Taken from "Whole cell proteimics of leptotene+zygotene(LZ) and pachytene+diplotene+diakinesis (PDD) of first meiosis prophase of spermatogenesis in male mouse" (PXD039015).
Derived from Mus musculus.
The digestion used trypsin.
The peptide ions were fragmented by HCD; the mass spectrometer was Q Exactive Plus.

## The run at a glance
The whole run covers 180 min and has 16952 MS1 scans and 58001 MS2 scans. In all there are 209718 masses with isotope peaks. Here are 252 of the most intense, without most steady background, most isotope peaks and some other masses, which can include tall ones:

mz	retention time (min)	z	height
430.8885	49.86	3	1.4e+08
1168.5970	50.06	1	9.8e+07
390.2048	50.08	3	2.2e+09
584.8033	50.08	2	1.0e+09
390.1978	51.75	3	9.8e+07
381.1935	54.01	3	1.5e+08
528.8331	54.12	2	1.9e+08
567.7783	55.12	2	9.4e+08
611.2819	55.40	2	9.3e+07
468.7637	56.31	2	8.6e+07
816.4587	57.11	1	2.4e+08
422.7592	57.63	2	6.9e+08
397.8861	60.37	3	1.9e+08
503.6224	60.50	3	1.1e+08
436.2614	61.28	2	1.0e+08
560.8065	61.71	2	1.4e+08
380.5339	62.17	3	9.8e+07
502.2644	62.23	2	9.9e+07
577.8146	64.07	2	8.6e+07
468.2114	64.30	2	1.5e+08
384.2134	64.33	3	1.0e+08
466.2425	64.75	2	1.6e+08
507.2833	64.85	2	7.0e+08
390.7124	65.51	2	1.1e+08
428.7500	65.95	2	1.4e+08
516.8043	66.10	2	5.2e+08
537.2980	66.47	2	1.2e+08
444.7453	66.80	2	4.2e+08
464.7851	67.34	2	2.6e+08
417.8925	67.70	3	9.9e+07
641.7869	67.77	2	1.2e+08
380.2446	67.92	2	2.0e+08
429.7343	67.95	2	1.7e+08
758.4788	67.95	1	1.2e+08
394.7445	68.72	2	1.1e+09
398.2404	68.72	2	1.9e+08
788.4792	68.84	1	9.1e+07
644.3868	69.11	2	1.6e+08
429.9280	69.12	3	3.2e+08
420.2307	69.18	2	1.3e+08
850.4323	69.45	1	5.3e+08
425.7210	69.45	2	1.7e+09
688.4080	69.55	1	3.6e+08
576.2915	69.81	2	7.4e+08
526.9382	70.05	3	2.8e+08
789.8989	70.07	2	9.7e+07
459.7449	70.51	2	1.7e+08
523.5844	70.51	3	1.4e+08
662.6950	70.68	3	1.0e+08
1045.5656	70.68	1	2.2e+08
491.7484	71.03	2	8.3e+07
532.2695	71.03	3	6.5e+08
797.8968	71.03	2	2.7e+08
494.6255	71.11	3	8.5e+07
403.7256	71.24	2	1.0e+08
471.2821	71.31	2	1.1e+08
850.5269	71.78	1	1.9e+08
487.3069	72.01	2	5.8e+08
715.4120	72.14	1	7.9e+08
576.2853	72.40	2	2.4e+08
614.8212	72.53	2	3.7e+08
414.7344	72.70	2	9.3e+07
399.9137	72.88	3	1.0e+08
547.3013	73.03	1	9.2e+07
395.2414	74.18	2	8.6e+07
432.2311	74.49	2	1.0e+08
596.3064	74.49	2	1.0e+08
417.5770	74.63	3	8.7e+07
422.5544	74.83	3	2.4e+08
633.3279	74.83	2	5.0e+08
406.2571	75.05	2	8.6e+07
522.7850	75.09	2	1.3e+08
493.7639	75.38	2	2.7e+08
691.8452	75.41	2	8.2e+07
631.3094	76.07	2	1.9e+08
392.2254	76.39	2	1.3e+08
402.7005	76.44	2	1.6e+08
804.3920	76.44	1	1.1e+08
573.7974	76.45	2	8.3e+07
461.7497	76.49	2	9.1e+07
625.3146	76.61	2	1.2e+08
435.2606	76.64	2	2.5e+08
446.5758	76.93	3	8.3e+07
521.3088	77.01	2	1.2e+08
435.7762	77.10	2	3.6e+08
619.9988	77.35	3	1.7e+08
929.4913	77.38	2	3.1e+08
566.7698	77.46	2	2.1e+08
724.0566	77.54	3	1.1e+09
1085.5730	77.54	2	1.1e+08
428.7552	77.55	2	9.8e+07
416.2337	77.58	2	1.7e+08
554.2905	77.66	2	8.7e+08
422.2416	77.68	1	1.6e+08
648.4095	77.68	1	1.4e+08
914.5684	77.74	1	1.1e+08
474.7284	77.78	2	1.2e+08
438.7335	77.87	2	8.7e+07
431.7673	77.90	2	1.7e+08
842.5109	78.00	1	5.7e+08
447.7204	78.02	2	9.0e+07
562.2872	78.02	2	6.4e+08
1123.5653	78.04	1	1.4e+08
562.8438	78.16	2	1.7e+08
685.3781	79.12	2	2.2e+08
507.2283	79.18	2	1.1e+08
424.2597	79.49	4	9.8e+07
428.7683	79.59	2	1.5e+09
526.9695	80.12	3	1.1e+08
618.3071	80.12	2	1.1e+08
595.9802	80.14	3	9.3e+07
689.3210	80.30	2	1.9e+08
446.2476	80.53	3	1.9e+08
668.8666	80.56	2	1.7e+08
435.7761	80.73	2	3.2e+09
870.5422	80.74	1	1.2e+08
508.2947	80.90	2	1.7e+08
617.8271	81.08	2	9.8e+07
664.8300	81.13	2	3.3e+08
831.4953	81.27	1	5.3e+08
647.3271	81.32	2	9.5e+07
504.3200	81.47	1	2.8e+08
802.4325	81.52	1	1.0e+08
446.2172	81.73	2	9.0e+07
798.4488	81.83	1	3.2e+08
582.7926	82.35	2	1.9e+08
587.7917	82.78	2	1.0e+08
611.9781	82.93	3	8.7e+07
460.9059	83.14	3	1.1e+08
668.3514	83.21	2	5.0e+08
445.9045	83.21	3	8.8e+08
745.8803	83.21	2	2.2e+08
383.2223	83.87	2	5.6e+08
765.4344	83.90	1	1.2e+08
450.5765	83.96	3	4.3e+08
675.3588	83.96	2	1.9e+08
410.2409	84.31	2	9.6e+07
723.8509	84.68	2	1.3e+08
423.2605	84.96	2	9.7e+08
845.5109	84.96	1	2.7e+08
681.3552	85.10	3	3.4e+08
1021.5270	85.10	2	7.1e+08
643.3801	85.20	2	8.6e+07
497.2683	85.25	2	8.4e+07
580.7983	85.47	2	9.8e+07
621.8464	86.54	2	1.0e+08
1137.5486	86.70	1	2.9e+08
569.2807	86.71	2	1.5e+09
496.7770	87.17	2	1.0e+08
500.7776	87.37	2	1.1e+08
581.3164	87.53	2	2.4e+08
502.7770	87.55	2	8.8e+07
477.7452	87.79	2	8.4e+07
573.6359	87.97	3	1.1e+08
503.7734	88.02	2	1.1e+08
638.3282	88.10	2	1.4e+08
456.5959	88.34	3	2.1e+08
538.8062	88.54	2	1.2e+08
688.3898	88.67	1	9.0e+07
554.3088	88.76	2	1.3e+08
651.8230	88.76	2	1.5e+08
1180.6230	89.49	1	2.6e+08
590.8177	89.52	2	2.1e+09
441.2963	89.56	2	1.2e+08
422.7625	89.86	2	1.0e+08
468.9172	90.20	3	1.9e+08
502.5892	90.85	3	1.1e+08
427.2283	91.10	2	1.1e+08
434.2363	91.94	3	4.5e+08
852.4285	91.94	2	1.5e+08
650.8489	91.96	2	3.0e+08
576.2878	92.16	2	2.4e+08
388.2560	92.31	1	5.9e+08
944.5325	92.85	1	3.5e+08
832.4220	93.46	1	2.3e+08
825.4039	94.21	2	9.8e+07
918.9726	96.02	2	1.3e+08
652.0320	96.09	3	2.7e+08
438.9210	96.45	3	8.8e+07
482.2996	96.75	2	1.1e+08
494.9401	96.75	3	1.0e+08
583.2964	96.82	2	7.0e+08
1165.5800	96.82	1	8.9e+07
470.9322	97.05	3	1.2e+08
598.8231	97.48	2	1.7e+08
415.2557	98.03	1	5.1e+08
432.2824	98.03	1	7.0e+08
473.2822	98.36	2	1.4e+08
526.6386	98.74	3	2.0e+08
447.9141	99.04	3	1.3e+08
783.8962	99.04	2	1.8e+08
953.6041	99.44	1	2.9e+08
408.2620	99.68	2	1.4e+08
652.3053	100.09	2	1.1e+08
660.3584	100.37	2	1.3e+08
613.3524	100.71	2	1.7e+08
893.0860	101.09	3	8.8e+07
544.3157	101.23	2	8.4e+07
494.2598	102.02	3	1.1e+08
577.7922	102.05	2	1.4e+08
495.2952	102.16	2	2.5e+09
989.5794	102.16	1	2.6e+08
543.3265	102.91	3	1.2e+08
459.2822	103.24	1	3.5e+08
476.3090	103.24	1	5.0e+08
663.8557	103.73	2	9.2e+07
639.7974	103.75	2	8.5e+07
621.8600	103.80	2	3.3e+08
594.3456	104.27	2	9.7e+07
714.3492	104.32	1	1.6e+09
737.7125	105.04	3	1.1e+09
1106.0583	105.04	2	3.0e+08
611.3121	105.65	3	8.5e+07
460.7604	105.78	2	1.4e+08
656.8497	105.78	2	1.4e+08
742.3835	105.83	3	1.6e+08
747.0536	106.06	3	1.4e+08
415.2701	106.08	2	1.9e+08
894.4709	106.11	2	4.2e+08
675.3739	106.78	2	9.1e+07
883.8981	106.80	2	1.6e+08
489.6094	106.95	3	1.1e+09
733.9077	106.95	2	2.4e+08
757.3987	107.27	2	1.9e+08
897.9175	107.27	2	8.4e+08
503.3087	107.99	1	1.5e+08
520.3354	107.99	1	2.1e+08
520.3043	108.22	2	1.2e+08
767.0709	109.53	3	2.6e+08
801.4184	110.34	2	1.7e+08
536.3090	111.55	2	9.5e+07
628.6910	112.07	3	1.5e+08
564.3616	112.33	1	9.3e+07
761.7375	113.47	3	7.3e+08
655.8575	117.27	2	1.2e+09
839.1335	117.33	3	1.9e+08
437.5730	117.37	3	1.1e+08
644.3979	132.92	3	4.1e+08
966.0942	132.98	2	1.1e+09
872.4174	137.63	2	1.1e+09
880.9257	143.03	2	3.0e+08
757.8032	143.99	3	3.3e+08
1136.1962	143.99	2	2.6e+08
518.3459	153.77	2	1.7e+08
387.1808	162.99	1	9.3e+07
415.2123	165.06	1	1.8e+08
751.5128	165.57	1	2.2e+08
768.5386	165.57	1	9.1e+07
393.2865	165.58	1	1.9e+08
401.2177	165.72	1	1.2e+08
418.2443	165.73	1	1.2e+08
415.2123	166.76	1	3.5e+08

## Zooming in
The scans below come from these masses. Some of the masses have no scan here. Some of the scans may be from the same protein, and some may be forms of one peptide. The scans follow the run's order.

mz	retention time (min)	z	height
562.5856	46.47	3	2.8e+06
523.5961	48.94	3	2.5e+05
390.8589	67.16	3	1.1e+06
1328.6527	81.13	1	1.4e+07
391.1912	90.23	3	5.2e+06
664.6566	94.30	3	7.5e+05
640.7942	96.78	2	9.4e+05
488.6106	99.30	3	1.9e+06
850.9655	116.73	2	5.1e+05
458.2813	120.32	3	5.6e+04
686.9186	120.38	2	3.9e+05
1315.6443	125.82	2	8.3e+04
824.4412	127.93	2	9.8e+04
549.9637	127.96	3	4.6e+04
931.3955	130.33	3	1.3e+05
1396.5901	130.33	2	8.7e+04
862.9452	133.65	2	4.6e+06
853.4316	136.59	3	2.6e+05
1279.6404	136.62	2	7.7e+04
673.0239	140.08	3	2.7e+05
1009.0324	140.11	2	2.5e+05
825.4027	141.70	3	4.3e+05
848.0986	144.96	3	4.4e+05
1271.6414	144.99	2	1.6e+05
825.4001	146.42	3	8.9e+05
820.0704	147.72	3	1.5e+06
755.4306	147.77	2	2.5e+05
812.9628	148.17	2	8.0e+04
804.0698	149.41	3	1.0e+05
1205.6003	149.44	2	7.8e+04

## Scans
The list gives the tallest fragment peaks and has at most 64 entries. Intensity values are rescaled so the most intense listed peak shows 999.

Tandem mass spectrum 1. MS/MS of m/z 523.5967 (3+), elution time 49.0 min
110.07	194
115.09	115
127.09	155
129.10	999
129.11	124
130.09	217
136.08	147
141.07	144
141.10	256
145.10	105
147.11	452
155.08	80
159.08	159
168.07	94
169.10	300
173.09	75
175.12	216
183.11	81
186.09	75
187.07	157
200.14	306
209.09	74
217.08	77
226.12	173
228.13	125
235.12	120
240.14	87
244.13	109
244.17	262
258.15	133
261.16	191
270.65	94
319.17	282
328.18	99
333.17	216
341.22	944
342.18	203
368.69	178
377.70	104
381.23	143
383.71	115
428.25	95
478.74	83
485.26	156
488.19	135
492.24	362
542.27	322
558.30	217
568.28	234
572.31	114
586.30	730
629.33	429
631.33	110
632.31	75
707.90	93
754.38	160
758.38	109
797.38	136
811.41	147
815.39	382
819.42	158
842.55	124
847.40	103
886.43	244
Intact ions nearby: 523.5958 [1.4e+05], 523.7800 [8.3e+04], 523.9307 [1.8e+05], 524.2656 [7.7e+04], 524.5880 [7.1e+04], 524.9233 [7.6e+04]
Putative IDs:
1) SRSPGTPAGEGSGSPPK [confident, 99%]
From: Alpha-adducin (Add1, Q9QYC0)
Assignments:
mz,ion
127.09,internal PG-CO
129.10,y1-H2O
130.09,y1-NH3
141.07,internal GT-H2O
141.10,internal PA-CO
147.11,y1
155.08,internal PG
159.08,internal GT
169.10,internal PA
187.07,internal GE
226.12,internal PAG
244.17,y2
333.17,b7-H2O++
341.22,y3
342.18,b7++
368.69,b8-H2O++
377.70,b8++
428.25,y4
485.26,b5
492.24,y11++
558.30,a6
568.28,b6-H2O
572.31,y6
586.30,b6
629.33,y7
754.38,b8
758.38,y8
797.38,y9-H2O
811.41,b9
815.39,y9
886.43,y10

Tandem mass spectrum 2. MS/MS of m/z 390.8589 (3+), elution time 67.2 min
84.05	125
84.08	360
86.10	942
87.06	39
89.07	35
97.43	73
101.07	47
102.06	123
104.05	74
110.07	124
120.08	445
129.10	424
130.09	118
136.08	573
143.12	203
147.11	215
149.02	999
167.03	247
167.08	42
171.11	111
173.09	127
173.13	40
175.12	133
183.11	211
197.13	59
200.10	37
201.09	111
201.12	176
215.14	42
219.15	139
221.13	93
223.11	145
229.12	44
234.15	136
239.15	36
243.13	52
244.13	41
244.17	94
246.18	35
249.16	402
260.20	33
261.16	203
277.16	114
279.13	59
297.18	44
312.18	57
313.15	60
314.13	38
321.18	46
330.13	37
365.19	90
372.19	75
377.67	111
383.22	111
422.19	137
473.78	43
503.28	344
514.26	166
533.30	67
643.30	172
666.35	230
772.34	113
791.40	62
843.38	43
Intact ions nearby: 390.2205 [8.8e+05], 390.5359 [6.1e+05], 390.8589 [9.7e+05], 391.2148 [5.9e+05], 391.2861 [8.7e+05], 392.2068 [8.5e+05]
Putative IDs:
1) EVVAEEMAHR [confident, 99%]
From: Formin-binding protein 1-like (Fnbp1l, Q8K012)
Assignments:
mz,ion
84.05,immonium E-H2O
102.06,a1
104.05,immonium M
110.07,immonium H
175.12,y1
201.12,a2
229.12,b2
312.18,y2
313.15,y5-H2O++
377.67,y6-H2O++
383.22,y3
422.19,y7++
514.26,y4
643.30,y5
772.34,y6
843.38,y7

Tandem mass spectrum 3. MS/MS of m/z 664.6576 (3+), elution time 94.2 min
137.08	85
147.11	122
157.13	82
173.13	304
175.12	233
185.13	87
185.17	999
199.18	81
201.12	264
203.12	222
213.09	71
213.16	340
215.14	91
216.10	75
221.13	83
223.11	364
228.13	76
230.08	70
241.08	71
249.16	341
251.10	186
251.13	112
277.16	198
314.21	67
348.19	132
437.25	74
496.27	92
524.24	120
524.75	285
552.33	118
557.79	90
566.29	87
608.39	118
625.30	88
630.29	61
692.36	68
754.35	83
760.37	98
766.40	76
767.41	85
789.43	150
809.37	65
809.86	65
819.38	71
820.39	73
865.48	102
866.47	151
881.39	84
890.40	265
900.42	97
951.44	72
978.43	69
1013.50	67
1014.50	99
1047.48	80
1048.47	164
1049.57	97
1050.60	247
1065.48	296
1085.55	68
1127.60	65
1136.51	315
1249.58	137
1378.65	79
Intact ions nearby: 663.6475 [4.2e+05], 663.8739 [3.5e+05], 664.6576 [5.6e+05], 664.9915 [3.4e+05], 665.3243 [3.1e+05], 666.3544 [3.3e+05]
Putative IDs:
1) LVGSQEELASW(+31.99)GHEYVR [fairly confident, 90%]
From: 26S proteasome non-ATPase regulatory subunit 2 (Psmd2, Q8VDM4)
Assignments:
mz,ion
157.13,internal LA-CO
175.12,y1
185.13,internal LA
185.17,a2
213.16,b2
216.10,internal SQ
437.25,y3
566.29,y4
625.30,y10++
754.35,y12++
760.37,y6
809.37,y13-H2O++
809.86,y13-NH3++
881.39,y15-H2O++
890.40,y15++
900.42,b16-H2O++
978.43,y7
1014.50,b10
1065.48,y8
1136.51,y9
1249.58,y10
1378.65,y11

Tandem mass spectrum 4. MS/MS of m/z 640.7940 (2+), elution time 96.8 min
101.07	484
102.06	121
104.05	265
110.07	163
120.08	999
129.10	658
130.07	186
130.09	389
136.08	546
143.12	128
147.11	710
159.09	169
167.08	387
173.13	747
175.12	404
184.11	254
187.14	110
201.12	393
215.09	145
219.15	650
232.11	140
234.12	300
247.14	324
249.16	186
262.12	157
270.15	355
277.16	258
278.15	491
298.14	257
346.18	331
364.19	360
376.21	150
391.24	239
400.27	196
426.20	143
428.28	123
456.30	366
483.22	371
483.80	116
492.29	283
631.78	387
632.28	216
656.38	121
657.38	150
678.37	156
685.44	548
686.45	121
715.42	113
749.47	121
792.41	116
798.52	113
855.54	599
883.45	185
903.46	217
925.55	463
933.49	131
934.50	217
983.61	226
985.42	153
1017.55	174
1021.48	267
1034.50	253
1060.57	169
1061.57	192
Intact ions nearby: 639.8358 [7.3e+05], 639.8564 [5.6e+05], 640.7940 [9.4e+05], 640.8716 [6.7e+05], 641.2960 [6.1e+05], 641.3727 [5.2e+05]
Putative IDs:
1) QMDNNWTLMK [confident, 99%]
From: Xaa-Pro aminopeptidase 1 (Xpnpep1, Q6P1B1)
Assignments:
mz,ion
101.07,a1
104.05,immonium M
129.10,y1-H2O
130.09,y1-NH3
147.11,y1
159.09,immonium W
232.11,a2
278.15,y2
391.24,y3
492.29,y4
631.78,precursor-H2O++
632.28,precursor-NH3++
678.37,y5
792.41,y6
985.42,b8-H2O
1021.48,y8

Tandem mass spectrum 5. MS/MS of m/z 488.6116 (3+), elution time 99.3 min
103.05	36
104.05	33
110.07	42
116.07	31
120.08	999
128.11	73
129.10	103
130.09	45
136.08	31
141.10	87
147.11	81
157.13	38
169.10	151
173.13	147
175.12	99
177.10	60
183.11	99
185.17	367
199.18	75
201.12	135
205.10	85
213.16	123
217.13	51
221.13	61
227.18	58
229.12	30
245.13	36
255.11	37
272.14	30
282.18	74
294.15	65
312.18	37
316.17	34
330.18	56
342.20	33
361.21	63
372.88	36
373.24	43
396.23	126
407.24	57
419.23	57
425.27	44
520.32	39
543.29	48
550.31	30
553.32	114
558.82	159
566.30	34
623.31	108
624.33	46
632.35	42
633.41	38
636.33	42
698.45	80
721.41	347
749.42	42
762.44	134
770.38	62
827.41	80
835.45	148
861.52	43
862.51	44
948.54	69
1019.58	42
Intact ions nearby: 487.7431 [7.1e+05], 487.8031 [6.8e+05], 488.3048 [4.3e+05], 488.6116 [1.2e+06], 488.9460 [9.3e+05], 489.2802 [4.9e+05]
Putative IDs:
1) VTFPALNPAQLHR [confident, 99%]
From: Ras-associating and dilute domain-containing protein (Radil, Q69Z89)
Assignments:
mz,ion
110.07,immonium H
120.08,immonium F
141.10,internal PA-CO
169.10,internal PA
173.13,a2
175.12,y1
183.11,b2-H2O
201.12,b2
217.13,internal FP-CO
245.13,internal FP
282.18,internal PAL
312.18,y2
316.17,internal FPA
330.18,b3-H2O
361.21,y6++
372.88,y10+++
396.23,internal PALN
425.27,y3
550.31,y10-NH3++
553.32,y4
558.82,y10++
632.35,y11++
721.41,y6
835.45,y7
948.54,y8
1019.58,y9
Further peaks fit a co-eluting peptide: FGFGFGGTGK (2+, m/z 487.74): y1 147.11, b2 205.10, y5 419.23, y6 566.30, y7 623.31, y8 770.38, y9 827.41

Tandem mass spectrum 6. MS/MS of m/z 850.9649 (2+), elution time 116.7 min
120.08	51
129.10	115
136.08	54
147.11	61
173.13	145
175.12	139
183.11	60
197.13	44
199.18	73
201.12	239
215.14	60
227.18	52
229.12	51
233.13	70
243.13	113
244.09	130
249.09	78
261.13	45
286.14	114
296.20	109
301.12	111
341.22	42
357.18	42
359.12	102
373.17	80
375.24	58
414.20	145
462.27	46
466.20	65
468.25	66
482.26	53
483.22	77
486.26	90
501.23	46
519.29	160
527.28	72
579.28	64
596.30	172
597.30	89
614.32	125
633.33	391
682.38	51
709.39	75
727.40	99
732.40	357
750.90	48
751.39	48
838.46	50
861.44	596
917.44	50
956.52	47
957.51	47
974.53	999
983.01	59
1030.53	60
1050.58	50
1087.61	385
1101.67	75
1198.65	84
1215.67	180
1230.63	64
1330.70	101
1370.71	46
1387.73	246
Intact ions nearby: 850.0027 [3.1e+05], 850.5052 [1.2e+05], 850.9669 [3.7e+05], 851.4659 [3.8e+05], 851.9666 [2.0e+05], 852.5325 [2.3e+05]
Putative IDs:
1) LSLGDQILEVNGSSLR [confident, 99%]
From: Ras-associating and dilute domain-containing protein (Radil, Q69Z89)
Assignments:
mz,ion
173.13,a2
175.12,y1
183.11,b2-H2O
199.18,internal IL-CO
201.12,b2
215.14,internal LE-CO
227.18,internal IL
229.12,internal EV
243.13,internal LE
244.09,internal DQ
286.14,internal LGD
296.20,b3-H2O
301.12,internal GDQ
357.18,internal DQI
373.17,internal SLGD
375.24,y3
414.20,internal LGDQ
462.27,y4
468.25,b5-H2O
486.26,b5
519.29,y5
596.30,b6-H2O
614.32,b6
633.33,y6
709.39,b7-H2O
727.40,b7
732.40,y7
861.44,y8
956.52,y9-H2O
957.51,y9-NH3
974.53,y9
1050.58,b10-H2O
1087.61,y10
1198.65,y11-NH3
1215.67,y11
1330.70,y12
1370.71,y13-NH3
1387.73,y13

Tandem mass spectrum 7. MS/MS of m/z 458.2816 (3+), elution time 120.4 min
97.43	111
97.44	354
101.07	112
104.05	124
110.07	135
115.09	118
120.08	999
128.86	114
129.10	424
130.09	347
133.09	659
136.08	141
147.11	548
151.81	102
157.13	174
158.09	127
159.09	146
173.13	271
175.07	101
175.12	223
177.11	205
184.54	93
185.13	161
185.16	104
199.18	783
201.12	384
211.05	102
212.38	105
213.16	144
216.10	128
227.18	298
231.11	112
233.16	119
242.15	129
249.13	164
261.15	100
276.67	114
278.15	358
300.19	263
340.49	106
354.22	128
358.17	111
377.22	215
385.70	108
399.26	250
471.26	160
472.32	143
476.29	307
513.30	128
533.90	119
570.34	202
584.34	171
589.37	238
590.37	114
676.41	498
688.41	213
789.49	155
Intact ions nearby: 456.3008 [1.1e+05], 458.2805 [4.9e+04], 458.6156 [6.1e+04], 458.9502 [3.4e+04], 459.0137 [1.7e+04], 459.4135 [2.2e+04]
Putative IDs:
1) ILAASGALSLVVMK [confident, 99%]
From: UDP-glucose:glycoprotein glucosyltransferase 1 (Uggt1, Q6P5E4)
Assignments:
mz,ion
104.05,immonium M
129.10,y1-H2O
130.09,y1-NH3
147.11,y1
199.18,a2
216.10,internal ASG
227.18,b2
242.15,internal GAL
278.15,y2
300.19,internal SLV
377.22,y3
399.26,internal SLVV
476.29,y4
513.30,b6
584.34,b7
589.37,y5
676.41,y6
789.49,y7

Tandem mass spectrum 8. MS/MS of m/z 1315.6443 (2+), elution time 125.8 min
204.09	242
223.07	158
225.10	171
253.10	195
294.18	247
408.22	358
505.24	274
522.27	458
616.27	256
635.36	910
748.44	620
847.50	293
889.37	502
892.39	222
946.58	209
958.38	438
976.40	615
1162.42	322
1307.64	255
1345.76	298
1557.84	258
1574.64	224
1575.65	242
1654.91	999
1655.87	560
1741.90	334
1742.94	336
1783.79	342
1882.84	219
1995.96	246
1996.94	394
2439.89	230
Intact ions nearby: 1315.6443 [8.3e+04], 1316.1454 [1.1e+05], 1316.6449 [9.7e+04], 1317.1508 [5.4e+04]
Putative IDs:
1) IYSHDGTDSPPDANDVVVILNNFK [confident, 99%]
From: UDP-glucose:glycoprotein glucosyltransferase 1 (Uggt1, Q6P5E4)
Assignments:
mz,ion
225.10,internal SH
294.18,y2
408.22,y3
505.24,y4-NH3
522.27,y4
616.27,b5
635.36,y5
748.44,y6
847.50,y7
889.37,b8
892.39,b17++
946.58,y8
958.38,b9-H2O
976.40,b9
1345.76,y12
1557.84,y14
1654.91,y15
1741.90,y16
1783.79,b17
1882.84,b18
1995.96,b19

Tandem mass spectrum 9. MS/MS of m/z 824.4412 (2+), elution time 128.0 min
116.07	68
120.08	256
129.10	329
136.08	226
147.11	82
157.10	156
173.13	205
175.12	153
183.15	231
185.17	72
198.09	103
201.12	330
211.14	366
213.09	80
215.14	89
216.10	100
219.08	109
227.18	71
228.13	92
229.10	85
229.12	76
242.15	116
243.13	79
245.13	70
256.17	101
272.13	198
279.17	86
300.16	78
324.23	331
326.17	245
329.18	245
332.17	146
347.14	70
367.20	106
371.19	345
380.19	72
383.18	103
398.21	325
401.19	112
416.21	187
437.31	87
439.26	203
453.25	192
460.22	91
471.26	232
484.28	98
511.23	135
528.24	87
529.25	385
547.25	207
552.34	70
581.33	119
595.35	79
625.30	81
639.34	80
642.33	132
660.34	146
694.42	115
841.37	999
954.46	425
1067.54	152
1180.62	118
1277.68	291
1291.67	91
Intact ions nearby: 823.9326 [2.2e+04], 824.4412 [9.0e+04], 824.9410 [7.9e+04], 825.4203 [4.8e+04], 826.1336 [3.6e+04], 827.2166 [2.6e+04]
Putative IDs:
1) VGVDPLIIPTDYW(+31.99)K [fairly confident, 85%]
From: Xaa-Pro aminopeptidase 1 (Xpnpep1, Q6P1B1)
Assignments:
mz,ion
129.10,a2
136.08,immonium Y
147.11,y1
157.10,b2
256.17,b3
272.13,internal GVD
324.23,internal PLI
326.17,internal DPL
371.19,b4
437.31,internal PLII
439.26,internal DPLI
528.24,y3
581.33,b6
639.34,y10++
694.42,b7
841.37,y6
954.46,y7
1067.54,y8
1180.62,y9
1277.68,y10

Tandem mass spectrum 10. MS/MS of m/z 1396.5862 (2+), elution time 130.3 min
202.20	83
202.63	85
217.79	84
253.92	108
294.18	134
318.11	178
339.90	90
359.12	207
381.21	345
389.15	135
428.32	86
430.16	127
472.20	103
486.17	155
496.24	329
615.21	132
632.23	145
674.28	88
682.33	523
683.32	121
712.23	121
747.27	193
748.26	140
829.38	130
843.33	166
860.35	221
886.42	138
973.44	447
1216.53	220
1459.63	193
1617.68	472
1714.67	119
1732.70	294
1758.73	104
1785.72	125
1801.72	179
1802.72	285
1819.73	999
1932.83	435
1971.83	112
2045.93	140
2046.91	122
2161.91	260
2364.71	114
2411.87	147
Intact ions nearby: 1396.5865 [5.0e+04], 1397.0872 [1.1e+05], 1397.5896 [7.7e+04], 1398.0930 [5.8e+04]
Putative IDs:
1) ADMANEDLLSDGTNENESGFWDSFK [confident, 99%]
From: UDP-glucose:glycoprotein glucosyltransferase 1 (Uggt1, Q6P5E4)
Assignments:
mz,ion
294.18,y2
318.11,b3
359.12,internal NED
381.21,y3
389.15,b4
430.16,internal ANED
472.20,internal NEDL
486.17,b5-NH3
496.24,y4
615.21,b6-NH3
632.23,b6
682.33,y5
747.27,b7
829.38,y6
843.33,b8-NH3
860.35,b8
973.44,b9
1216.53,y10
1459.63,y12
1617.68,y14
1732.70,y15
1801.72,b17-H2O
1802.72,b17-NH3
1819.73,b17
1932.83,y17
2045.93,y18

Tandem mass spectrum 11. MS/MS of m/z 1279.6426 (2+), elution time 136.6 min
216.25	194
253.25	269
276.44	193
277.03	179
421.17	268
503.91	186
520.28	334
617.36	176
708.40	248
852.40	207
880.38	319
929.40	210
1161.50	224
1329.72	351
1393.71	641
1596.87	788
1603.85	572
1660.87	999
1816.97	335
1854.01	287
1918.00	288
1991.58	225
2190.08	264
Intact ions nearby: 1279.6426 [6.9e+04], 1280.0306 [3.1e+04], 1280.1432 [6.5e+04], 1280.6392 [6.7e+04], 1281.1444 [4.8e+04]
Putative IDs:
1) GYYEQTGVGPLPVVLFNGM(+15.99)PFEK [fairly confident, 90%]
From: UDP-glucose:glycoprotein glucosyltransferase 1 (Uggt1, Q6P5E4)
Assignments:
mz,ion
520.28,y4
880.38,b8-H2O
1329.72,y12-CH4SO
1393.71,y12
1596.87,y15-CH4SO
1603.85,y14
1660.87,y15
1816.97,y17
1854.01,y18-CH4SO
1918.00,y18

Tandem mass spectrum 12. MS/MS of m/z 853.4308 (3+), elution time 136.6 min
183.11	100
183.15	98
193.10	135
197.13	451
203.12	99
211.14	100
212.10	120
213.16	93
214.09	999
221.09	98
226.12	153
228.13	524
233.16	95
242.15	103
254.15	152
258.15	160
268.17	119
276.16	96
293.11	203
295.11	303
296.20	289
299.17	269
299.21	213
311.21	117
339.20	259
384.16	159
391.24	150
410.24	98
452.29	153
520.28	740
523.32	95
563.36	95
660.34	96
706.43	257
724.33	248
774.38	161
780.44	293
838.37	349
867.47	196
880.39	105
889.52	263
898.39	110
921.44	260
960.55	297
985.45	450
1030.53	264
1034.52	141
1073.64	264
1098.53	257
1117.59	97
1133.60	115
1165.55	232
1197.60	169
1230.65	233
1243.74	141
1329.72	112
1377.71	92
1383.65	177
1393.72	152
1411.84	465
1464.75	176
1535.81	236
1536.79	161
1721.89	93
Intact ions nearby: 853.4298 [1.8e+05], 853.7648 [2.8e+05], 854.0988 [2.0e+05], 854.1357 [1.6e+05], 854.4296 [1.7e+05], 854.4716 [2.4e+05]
Putative IDs:
1) GYYEQTGVGPLPVVLFNGM(+15.99)PFEK [confident, 99%]
From: UDP-glucose:glycoprotein glucosyltransferase 1 (Uggt1, Q6P5E4)
Assignments:
mz,ion
193.10,a2
221.09,b2
254.15,internal VGP
258.15,y2-H2O
268.17,internal GPL
276.16,y2
296.20,internal PVV
384.16,b3
520.28,y4
660.34,y6-CH4SO
724.33,y6
838.37,y7
880.39,b8-H2O
898.39,b8
921.44,y8-CH4SO
985.45,y8
1098.53,y9
1133.60,y10-CH4SO
1165.55,b11
1197.60,y10
1329.72,y12-CH4SO
1393.72,y12
Further peaks fit a co-eluting peptide: VGAVASLIQSVASFSIYSPHTGIQK (3+, m/z 854.14): b3 228.13, y8 867.47, y9 1030.53, y11 1230.65, y12 1377.71, y13 1464.75, y16 1721.89

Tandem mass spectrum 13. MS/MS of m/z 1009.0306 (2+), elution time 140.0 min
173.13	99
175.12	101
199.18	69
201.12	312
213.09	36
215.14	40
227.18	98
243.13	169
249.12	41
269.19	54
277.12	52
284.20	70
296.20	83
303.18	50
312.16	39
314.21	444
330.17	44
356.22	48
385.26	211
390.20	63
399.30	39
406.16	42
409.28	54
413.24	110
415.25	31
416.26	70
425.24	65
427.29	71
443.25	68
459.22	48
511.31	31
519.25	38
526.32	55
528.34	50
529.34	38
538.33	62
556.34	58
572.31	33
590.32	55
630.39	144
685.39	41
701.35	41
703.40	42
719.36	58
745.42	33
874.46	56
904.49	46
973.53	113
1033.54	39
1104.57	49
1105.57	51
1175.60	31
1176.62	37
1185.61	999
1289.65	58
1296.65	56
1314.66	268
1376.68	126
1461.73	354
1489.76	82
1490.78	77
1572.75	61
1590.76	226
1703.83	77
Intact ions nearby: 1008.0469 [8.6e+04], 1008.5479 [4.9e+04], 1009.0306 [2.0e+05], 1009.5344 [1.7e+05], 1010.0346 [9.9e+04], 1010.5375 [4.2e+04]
Putative IDs:
1) SLLLEFEPDVEDTLLQR [confident, 99%]
From: Ras-associating and dilute domain-containing protein (Radil, Q69Z89)
Assignments:
mz,ion
173.13,a2
175.12,y1
199.18,internal LL-CO
201.12,b2
213.09,internal PD
215.14,internal TL
227.18,internal LL
243.13,internal LE
249.12,internal EF-CO
277.12,internal EF
296.20,b3-H2O
303.18,y2
312.16,internal PDV
314.21,b3
330.17,internal DTL
356.22,internal LLE
390.20,internal LEF
399.30,a4
406.16,internal EFE
409.28,b4-H2O
416.26,y3
427.29,b4
443.25,internal DTLL
519.25,internal LEFE
528.34,a5
529.34,y4
538.33,b5-H2O
556.34,b5
630.39,y5
685.39,b6-H2O
703.40,b6
745.42,y6
874.46,y7
973.53,y8
1185.61,y10
1296.65,y11-H2O
1314.66,y11
1461.73,y12
1572.75,y13-H2O
1590.76,y13
1703.83,y14
Further peaks fit a co-eluting peptide: GLIEIISNAAEYENIPIR (2+, m/z 1008.05): b3 284.20, y3 385.26, b4 413.24, b5 526.32, y7 904.49, y8 1033.54, y9 1104.57, y10 1175.60, y11 1289.65, y12 1376.68, y13 1489.76

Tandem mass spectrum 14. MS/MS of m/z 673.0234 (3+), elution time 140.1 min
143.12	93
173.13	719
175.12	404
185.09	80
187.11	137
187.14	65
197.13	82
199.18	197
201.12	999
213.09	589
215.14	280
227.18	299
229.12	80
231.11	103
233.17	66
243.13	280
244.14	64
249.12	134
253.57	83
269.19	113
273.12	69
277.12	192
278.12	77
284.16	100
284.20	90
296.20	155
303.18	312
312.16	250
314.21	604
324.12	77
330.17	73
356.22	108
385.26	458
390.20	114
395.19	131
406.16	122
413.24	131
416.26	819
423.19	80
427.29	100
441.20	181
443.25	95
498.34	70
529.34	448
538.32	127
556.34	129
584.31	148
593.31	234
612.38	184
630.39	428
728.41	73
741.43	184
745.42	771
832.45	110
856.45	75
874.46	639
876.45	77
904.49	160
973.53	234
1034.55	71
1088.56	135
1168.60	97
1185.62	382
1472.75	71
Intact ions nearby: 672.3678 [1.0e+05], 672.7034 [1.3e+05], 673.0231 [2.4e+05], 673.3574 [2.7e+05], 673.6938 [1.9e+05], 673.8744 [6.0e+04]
Same neutral mass as scan 13, in a different charge state and at about the same time. The peaks in common include that scan's y2, y3, y4, y5, y6, y7, y8 and y10.
Putative IDs:
1) SLLLEFEPDVEDTLLQR [confident, 99%]
From: Ras-associating and dilute domain-containing protein (Radil, Q69Z89)
Assignments:
mz,ion
173.13,a2
175.12,y1
185.09,internal PD-CO
187.14,internal TL-CO
197.13,internal TL-H2O
199.18,internal LL-CO
201.12,b2
213.09,internal PD
215.14,internal TL
227.18,internal LL
229.12,internal VE
243.13,internal LE
249.12,internal EF-CO
277.12,internal EF
296.20,b3-H2O
303.18,y2
312.16,internal PDV
314.21,b3
330.17,internal DTL
356.22,internal LLE
390.20,internal LEF
406.16,internal EFE
416.26,y3
427.29,b4
441.20,internal EPDV
443.25,internal DTLL
529.34,y4
538.32,b5-H2O
556.34,b5
584.31,y10-H2O++
593.31,y10++
612.38,y5-H2O
630.39,y5
745.42,y6
832.45,b7
856.45,y7-H2O
874.46,y7
973.53,y8
1088.56,y9
1168.60,y10-NH3
1185.62,y10
Further peaks fit a co-eluting peptide: GLIEIISNAAEYENIPIR (3+, m/z 672.37): b3 284.20, y3 385.26, b4 413.24, y4 498.34, y6 741.43, y7 904.49

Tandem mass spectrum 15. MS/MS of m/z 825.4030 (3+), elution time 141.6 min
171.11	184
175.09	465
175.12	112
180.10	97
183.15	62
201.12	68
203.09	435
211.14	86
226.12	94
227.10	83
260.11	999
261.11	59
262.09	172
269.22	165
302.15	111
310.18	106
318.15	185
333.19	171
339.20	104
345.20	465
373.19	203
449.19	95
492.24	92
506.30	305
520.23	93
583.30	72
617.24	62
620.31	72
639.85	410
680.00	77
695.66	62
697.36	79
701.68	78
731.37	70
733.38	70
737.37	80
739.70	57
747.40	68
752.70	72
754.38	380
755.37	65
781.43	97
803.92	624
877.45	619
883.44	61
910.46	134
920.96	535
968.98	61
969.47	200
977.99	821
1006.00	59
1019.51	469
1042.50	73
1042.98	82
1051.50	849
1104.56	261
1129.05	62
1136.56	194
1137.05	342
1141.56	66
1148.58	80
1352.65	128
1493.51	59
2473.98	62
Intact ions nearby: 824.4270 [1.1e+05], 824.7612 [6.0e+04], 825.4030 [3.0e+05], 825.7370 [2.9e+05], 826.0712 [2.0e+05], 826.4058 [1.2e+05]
Putative IDs:
1) AMGIM(+15.99)NSFVNDIFERIASEASR [confident, 99%]
From: Histone H2B type 1-F/J/L (H2bc7, P10853) (or a close relative)
Assignments:
mz,ion
171.11,internal GI
175.09,a2
175.12,y1
203.09,b2
260.11,b3
262.09,internal M(+15.99)N
302.15,internal MGI
318.15,internal GIM(+15.99)
333.19,y3
345.20,a4
373.19,b4
449.19,internal MGIM(+15.99)
492.24,a5
520.23,b5
583.30,y10++
617.24,b6-NH3
620.31,y6
639.85,y11++
697.36,y12++
754.38,y13++
803.92,y14++
877.45,y15++
920.96,y16++
968.98,y17-H2O++
969.47,y17-NH3++
977.99,y17++
1019.51,y18-CH4SO++
1042.50,y18-H2O++
1042.98,y18-NH3++
1051.50,y18++
1104.56,y20-CH4SO++
1136.56,y20++
1137.05,y20++ M+1
1148.58,y10-NH3

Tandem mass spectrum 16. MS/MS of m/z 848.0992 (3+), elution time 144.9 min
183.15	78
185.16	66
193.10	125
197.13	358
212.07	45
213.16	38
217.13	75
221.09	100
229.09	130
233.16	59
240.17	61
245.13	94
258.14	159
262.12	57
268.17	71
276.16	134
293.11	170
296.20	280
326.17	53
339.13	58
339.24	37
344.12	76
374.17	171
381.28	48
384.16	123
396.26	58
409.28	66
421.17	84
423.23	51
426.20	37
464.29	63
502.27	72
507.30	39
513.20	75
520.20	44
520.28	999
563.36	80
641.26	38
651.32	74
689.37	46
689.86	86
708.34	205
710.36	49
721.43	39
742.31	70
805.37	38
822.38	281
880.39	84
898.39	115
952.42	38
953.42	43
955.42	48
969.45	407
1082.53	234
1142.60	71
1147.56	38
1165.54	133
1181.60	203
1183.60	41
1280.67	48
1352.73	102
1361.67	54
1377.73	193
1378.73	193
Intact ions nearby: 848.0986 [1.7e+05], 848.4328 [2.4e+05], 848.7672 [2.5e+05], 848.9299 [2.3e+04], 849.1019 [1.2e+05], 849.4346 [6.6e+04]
Relative to scan 12, the neutral mass is about 15.99 Da lighter. The peaks in common include that scan's b2, b3, b8, b11, y2 and y4. Moved by the same mass: that scan's y6 to 708.34, y7 to 822.38, y8 to 969.45, y9 to 1082.53, y10 to 1181.60.
Putative IDs:
1) GYYEQTGVGPLPVVLFNGMPFEK [confident, 99%]
From: UDP-glucose:glycoprotein glucosyltransferase 1 (Uggt1, Q6P5E4)
Assignments:
mz,ion
185.16,internal VL-CO
193.10,a2
197.13,internal PV
213.16,internal VL
217.13,internal PF-CO
221.09,b2
245.13,internal PF
258.14,y2-H2O
262.12,internal FN
268.17,internal GPL
276.16,y2
293.11,internal YE
296.20,internal PVV
374.17,internal PFE
384.16,b3
409.28,internal LPVV
421.17,internal YEQ
423.23,y3
502.27,y4-H2O
513.20,b4
520.28,y4
641.26,b5
651.32,y5
689.37,y12++
708.34,y6
742.31,b6
805.37,y7-NH3
822.38,y7
880.39,b8-H2O
898.39,b8
952.42,y8-NH3
953.42,y8-NH3 M+1
955.42,b9
969.45,y8
1082.53,y9
1147.56,b11-H2O
1165.54,b11
1181.60,y10
1280.67,y11
1361.67,b13
1377.73,y12
1378.73,y12 M+1

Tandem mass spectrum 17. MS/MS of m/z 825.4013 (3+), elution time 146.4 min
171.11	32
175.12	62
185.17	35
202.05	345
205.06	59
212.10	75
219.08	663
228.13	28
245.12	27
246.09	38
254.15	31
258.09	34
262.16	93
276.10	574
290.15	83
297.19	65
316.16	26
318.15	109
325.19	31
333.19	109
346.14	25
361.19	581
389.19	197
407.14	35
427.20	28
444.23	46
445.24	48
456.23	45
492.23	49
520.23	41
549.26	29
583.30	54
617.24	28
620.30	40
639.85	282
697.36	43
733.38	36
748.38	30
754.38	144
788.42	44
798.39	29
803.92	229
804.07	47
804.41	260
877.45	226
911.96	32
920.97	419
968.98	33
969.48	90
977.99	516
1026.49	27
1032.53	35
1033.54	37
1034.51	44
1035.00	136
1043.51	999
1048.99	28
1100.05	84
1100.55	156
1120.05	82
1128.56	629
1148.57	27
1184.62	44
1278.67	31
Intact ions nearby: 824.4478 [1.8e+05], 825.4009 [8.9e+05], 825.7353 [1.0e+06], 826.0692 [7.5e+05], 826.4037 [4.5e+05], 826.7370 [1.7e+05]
Same precursor as scan 15, but 5 min later. A modification may sit on another residue here, which would move the fragments between the two sites. Shared peaks include scan 15's y10++, y11++, y12++, y13++, y14++, y15++, y16++ and y17++.
Putative IDs:
1) AM(+15.99)GIMNSFVNDIFERIASEASR [confident, 99%]
From: Histone H2B type 1-F/J/L (H2bc7, P10853) (or a close relative)
Assignments:
mz,ion
171.11,internal GI
175.12,y1
205.06,internal M(+15.99)G
212.10,b3-CH4SO
219.08,b2
245.12,y2-NH3
246.09,internal MN
258.09,b3-H2O
276.10,b3
316.16,y3-NH3
318.15,internal M(+15.99)GI
325.19,b4-CH4SO
333.19,y3
361.19,a4
389.19,b4
445.24,y8++
456.23,b5-CH4SO
492.23,a5
520.23,b5
549.26,y5
583.30,y10++
617.24,b6-NH3
620.30,y6
639.85,y11++
697.36,y12++
733.38,y7
754.38,y13++
803.92,y14++
804.07,precursor-CH4SO+++
877.45,y15++
911.96,y16-H2O++
920.97,y16++
968.98,y17-H2O++
969.48,y17-NH3++
977.99,y17++
1035.00,y18-NH3++
1043.51,y18++
1100.05,y19++
1100.55,y19++ M+1
1120.05,y20-NH3++
1128.56,y20++
1148.57,y10-NH3
1278.67,y11

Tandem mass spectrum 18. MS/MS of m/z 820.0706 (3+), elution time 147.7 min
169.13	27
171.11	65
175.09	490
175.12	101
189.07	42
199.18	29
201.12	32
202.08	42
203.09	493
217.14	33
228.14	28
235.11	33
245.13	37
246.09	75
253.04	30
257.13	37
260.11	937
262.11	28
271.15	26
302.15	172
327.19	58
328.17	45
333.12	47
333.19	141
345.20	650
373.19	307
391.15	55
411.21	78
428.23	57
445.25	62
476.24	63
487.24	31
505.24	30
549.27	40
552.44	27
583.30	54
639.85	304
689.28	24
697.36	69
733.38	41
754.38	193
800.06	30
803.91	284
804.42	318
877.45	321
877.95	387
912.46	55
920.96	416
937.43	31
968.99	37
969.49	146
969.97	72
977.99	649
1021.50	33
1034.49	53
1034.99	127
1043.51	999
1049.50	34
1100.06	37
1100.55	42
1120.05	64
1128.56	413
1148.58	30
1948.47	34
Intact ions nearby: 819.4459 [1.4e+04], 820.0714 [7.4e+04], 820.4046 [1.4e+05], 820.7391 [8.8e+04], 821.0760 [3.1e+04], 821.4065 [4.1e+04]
Against scan 17, the neutral mass is about 15.99 Da lighter. Recurring here: scan 17's y12++, y13++, y14++, y15++, y16++, y17++, y18++ and y20++. Shifted by that mass: that scan's b2 to 203.09, b3 to 260.11, b4 to 373.19.
Putative IDs:
1) AMGIMNSFVNDIFERIASEASR [confident, 99%]
From: Histone H2B type 1-F/J/L (H2bc7, P10853) (or a close relative)
Assignments:
mz,ion
171.11,internal GI
175.09,a2
175.12,y1
189.07,internal MG
202.08,internal NS
203.09,b2
217.14,internal IM-CO
235.11,internal SF
245.13,internal IM
246.09,internal MN
260.11,b3
302.15,internal MGI
333.12,internal MNS
333.19,y3
345.20,a4
373.19,b4
445.25,y8++
549.27,y5
583.30,y10++
639.85,y11++
697.36,y12++
733.38,y7
754.38,y13++
803.91,y14++
804.42,y14++ M+1
877.45,y15++
877.95,y15++ M+1
912.46,y16-NH3++
920.96,y16++
977.99,y17++
1034.49,y18-H2O++
1034.99,y18-NH3++
1043.51,y18++
1120.05,y20-NH3++
1128.56,y20++
1148.58,y10-NH3

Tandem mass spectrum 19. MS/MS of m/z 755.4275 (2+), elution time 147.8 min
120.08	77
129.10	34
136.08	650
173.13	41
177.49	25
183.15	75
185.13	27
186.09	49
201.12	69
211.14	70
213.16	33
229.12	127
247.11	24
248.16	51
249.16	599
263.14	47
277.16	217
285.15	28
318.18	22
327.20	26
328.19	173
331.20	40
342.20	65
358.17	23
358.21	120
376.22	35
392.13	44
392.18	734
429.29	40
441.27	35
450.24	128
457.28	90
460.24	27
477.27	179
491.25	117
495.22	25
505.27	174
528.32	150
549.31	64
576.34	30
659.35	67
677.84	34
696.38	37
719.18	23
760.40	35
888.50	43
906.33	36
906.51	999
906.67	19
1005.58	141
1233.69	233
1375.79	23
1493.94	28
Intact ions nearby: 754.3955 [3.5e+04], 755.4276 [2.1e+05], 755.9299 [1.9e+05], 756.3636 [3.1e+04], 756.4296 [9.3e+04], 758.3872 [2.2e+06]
Putative IDs:
1) YIDLVPLFVAMTK [confident, 99%]
From: WD repeat-containing protein 35 (Wdr35, Q8BND3)
Assignments:
mz,ion
120.08,immonium F
129.10,y1-H2O
136.08,immonium Y
183.15,internal PL-CO
201.12,internal ID-CO
211.14,internal PL
213.16,internal LV
229.12,internal ID
248.16,y2
249.16,a2
277.16,b2
318.18,internal FVA
328.19,internal DLV
342.20,internal IDL
358.21,internal PLF
392.18,b3
441.27,internal IDLV
450.24,y4
457.28,internal VPLF
477.27,a4
505.27,b4
528.32,internal PLFVA
549.31,y5
696.38,y6
888.50,y8-H2O
906.51,y8
1005.58,y9
1233.69,y11

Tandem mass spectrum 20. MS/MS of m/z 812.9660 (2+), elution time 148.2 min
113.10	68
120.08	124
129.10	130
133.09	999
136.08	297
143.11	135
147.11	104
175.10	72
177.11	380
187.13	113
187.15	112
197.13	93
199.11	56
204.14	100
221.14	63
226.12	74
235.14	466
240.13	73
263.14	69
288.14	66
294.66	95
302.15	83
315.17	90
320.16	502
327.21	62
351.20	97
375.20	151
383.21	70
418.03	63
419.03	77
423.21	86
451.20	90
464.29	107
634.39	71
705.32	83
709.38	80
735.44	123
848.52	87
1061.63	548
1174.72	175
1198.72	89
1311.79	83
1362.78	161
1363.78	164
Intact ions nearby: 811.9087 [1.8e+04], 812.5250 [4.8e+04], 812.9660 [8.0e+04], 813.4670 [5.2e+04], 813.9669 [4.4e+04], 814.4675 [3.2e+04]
Putative IDs:
1) YVGMIGGVLTGLLFGK [confident, 99%]
From: Protein YIF1B (Yif1b, Q9CX30)
Assignments:
mz,ion
120.08,immonium F
129.10,y1-H2O
136.08,immonium Y
147.11,y1
204.14,y2
235.14,a2
263.14,b2
288.14,internal VGM
302.15,b3-H2O
320.16,b3
351.20,y3
423.21,a4
451.20,b4
464.29,y4
634.39,y6
735.44,y7
848.52,y8
1061.63,y11
1174.72,y12
1362.78,y14
1363.78,y14 M+1

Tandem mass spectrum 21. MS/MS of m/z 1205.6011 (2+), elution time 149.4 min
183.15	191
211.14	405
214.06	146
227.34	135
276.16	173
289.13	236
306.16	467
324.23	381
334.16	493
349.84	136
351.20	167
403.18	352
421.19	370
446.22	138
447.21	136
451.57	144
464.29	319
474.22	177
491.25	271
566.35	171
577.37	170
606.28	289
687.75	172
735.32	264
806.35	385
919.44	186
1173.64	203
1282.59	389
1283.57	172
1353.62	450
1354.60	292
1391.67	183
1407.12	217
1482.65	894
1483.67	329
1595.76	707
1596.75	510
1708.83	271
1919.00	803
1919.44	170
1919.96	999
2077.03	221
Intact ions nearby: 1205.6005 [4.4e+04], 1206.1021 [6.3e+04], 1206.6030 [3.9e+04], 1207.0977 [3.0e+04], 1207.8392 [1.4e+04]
Putative IDs:
1) WFSAPLLLEASEFLAEDSQEK [confident, 99%]
From: UDP-glucose:glycoprotein glucosyltransferase 1 (Uggt1, Q6P5E4)
Assignments:
mz,ion
183.15,internal PL-CO
211.14,internal PL
276.16,y2
306.16,a2
324.23,internal PLL
334.16,b2
403.18,b3-H2O
421.19,b3
474.22,b4-H2O
491.25,y4
566.35,internal PLLLE
606.28,y5
735.32,y6
806.35,y7
919.44,y8
1282.59,y11
1353.62,y12
1482.65,y13
1595.76,y14
1708.83,y15
1919.00,y17
1919.96,b17
2077.03,y19

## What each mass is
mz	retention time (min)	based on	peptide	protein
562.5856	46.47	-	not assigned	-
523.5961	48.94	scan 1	SRSPGTPAGEGSGSPPK	Add1
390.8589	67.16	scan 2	EVVAEEMAHR	Fnbp1l
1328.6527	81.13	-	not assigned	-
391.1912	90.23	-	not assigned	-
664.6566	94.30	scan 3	LVGSQEELASW(+31.99)GHEYVR	Psmd2
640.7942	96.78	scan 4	QMDNNWTLMK	Xpnpep1
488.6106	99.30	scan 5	VTFPALNPAQLHR	Radil
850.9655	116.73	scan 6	LSLGDQILEVNGSSLR	Radil
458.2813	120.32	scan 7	ILAASGALSLVVMK	Uggt1
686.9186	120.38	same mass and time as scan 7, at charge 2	ILAASGALSLVVMK	Uggt1
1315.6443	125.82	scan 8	IYSHDGTDSPPDANDVVVILNNFK	Uggt1
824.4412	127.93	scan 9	VGVDPLIIPTDYW(+31.99)K	Xpnpep1
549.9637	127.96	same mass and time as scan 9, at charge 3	VGVDPLIIPTDYW(+31.99)K	Xpnpep1
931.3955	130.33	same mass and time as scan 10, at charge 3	ADMANEDLLSDGTNENESGFWDSFK	Uggt1
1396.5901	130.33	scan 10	ADMANEDLLSDGTNENESGFWDSFK	Uggt1
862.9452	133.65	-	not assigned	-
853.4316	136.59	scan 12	GYYEQTGVGPLPVVLFNGM(+15.99)PFEK	Uggt1
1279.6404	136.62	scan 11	GYYEQTGVGPLPVVLFNGM(+15.99)PFEK	Uggt1
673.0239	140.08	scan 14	SLLLEFEPDVEDTLLQR	Radil
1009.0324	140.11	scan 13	SLLLEFEPDVEDTLLQR	Radil
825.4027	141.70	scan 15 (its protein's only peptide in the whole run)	AMGIM(+15.99)NSFVNDIFERIASEASR	H2bc7 (or a close relative) (rests on one peptide)
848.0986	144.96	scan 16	GYYEQTGVGPLPVVLFNGMPFEK	Uggt1
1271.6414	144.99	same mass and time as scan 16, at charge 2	GYYEQTGVGPLPVVLFNGMPFEK	Uggt1
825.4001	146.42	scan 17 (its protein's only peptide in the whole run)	AM(+15.99)GIMNSFVNDIFERIASEASR	H2bc7 (or a close relative) (rests on one peptide)
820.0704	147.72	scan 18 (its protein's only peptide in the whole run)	AMGIMNSFVNDIFERIASEASR	H2bc7 (or a close relative) (rests on one peptide)
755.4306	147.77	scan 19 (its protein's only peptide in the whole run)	YIDLVPLFVAMTK	Wdr35 (rests on one peptide)
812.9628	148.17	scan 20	YVGMIGGVLTGLLFGK	Yif1b
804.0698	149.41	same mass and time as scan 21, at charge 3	WFSAPLLLEASEFLAEDSQEK	Uggt1
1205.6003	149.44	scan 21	WFSAPLLLEASEFLAEDSQEK	Uggt1

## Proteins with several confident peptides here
- Scans 4 and 9: 2 peptides of Xaa-Pro aminopeptidase 1 (Xpnpep1, Q6P1B1). These scans cover residues 85-94 and 117-130 of its 623 residues.
- Scans 5, 6, 13 and 14: 3 peptides of Ras-associating and dilute domain-containing protein (Radil, Q69Z89). These scans cover residues 432-448, 749-761 and 1044-1059 of its 1099 residues.
- Scans 7, 8, 10, 11, 12, 16 and 21: 5 peptides of UDP-glucose:glycoprotein glucosyltransferase 1 (Uggt1, Q6P5E4). These scans cover residues 55-75, 334-347, 621-643, 1178-1201 and 1213-1237 of its 1551 residues.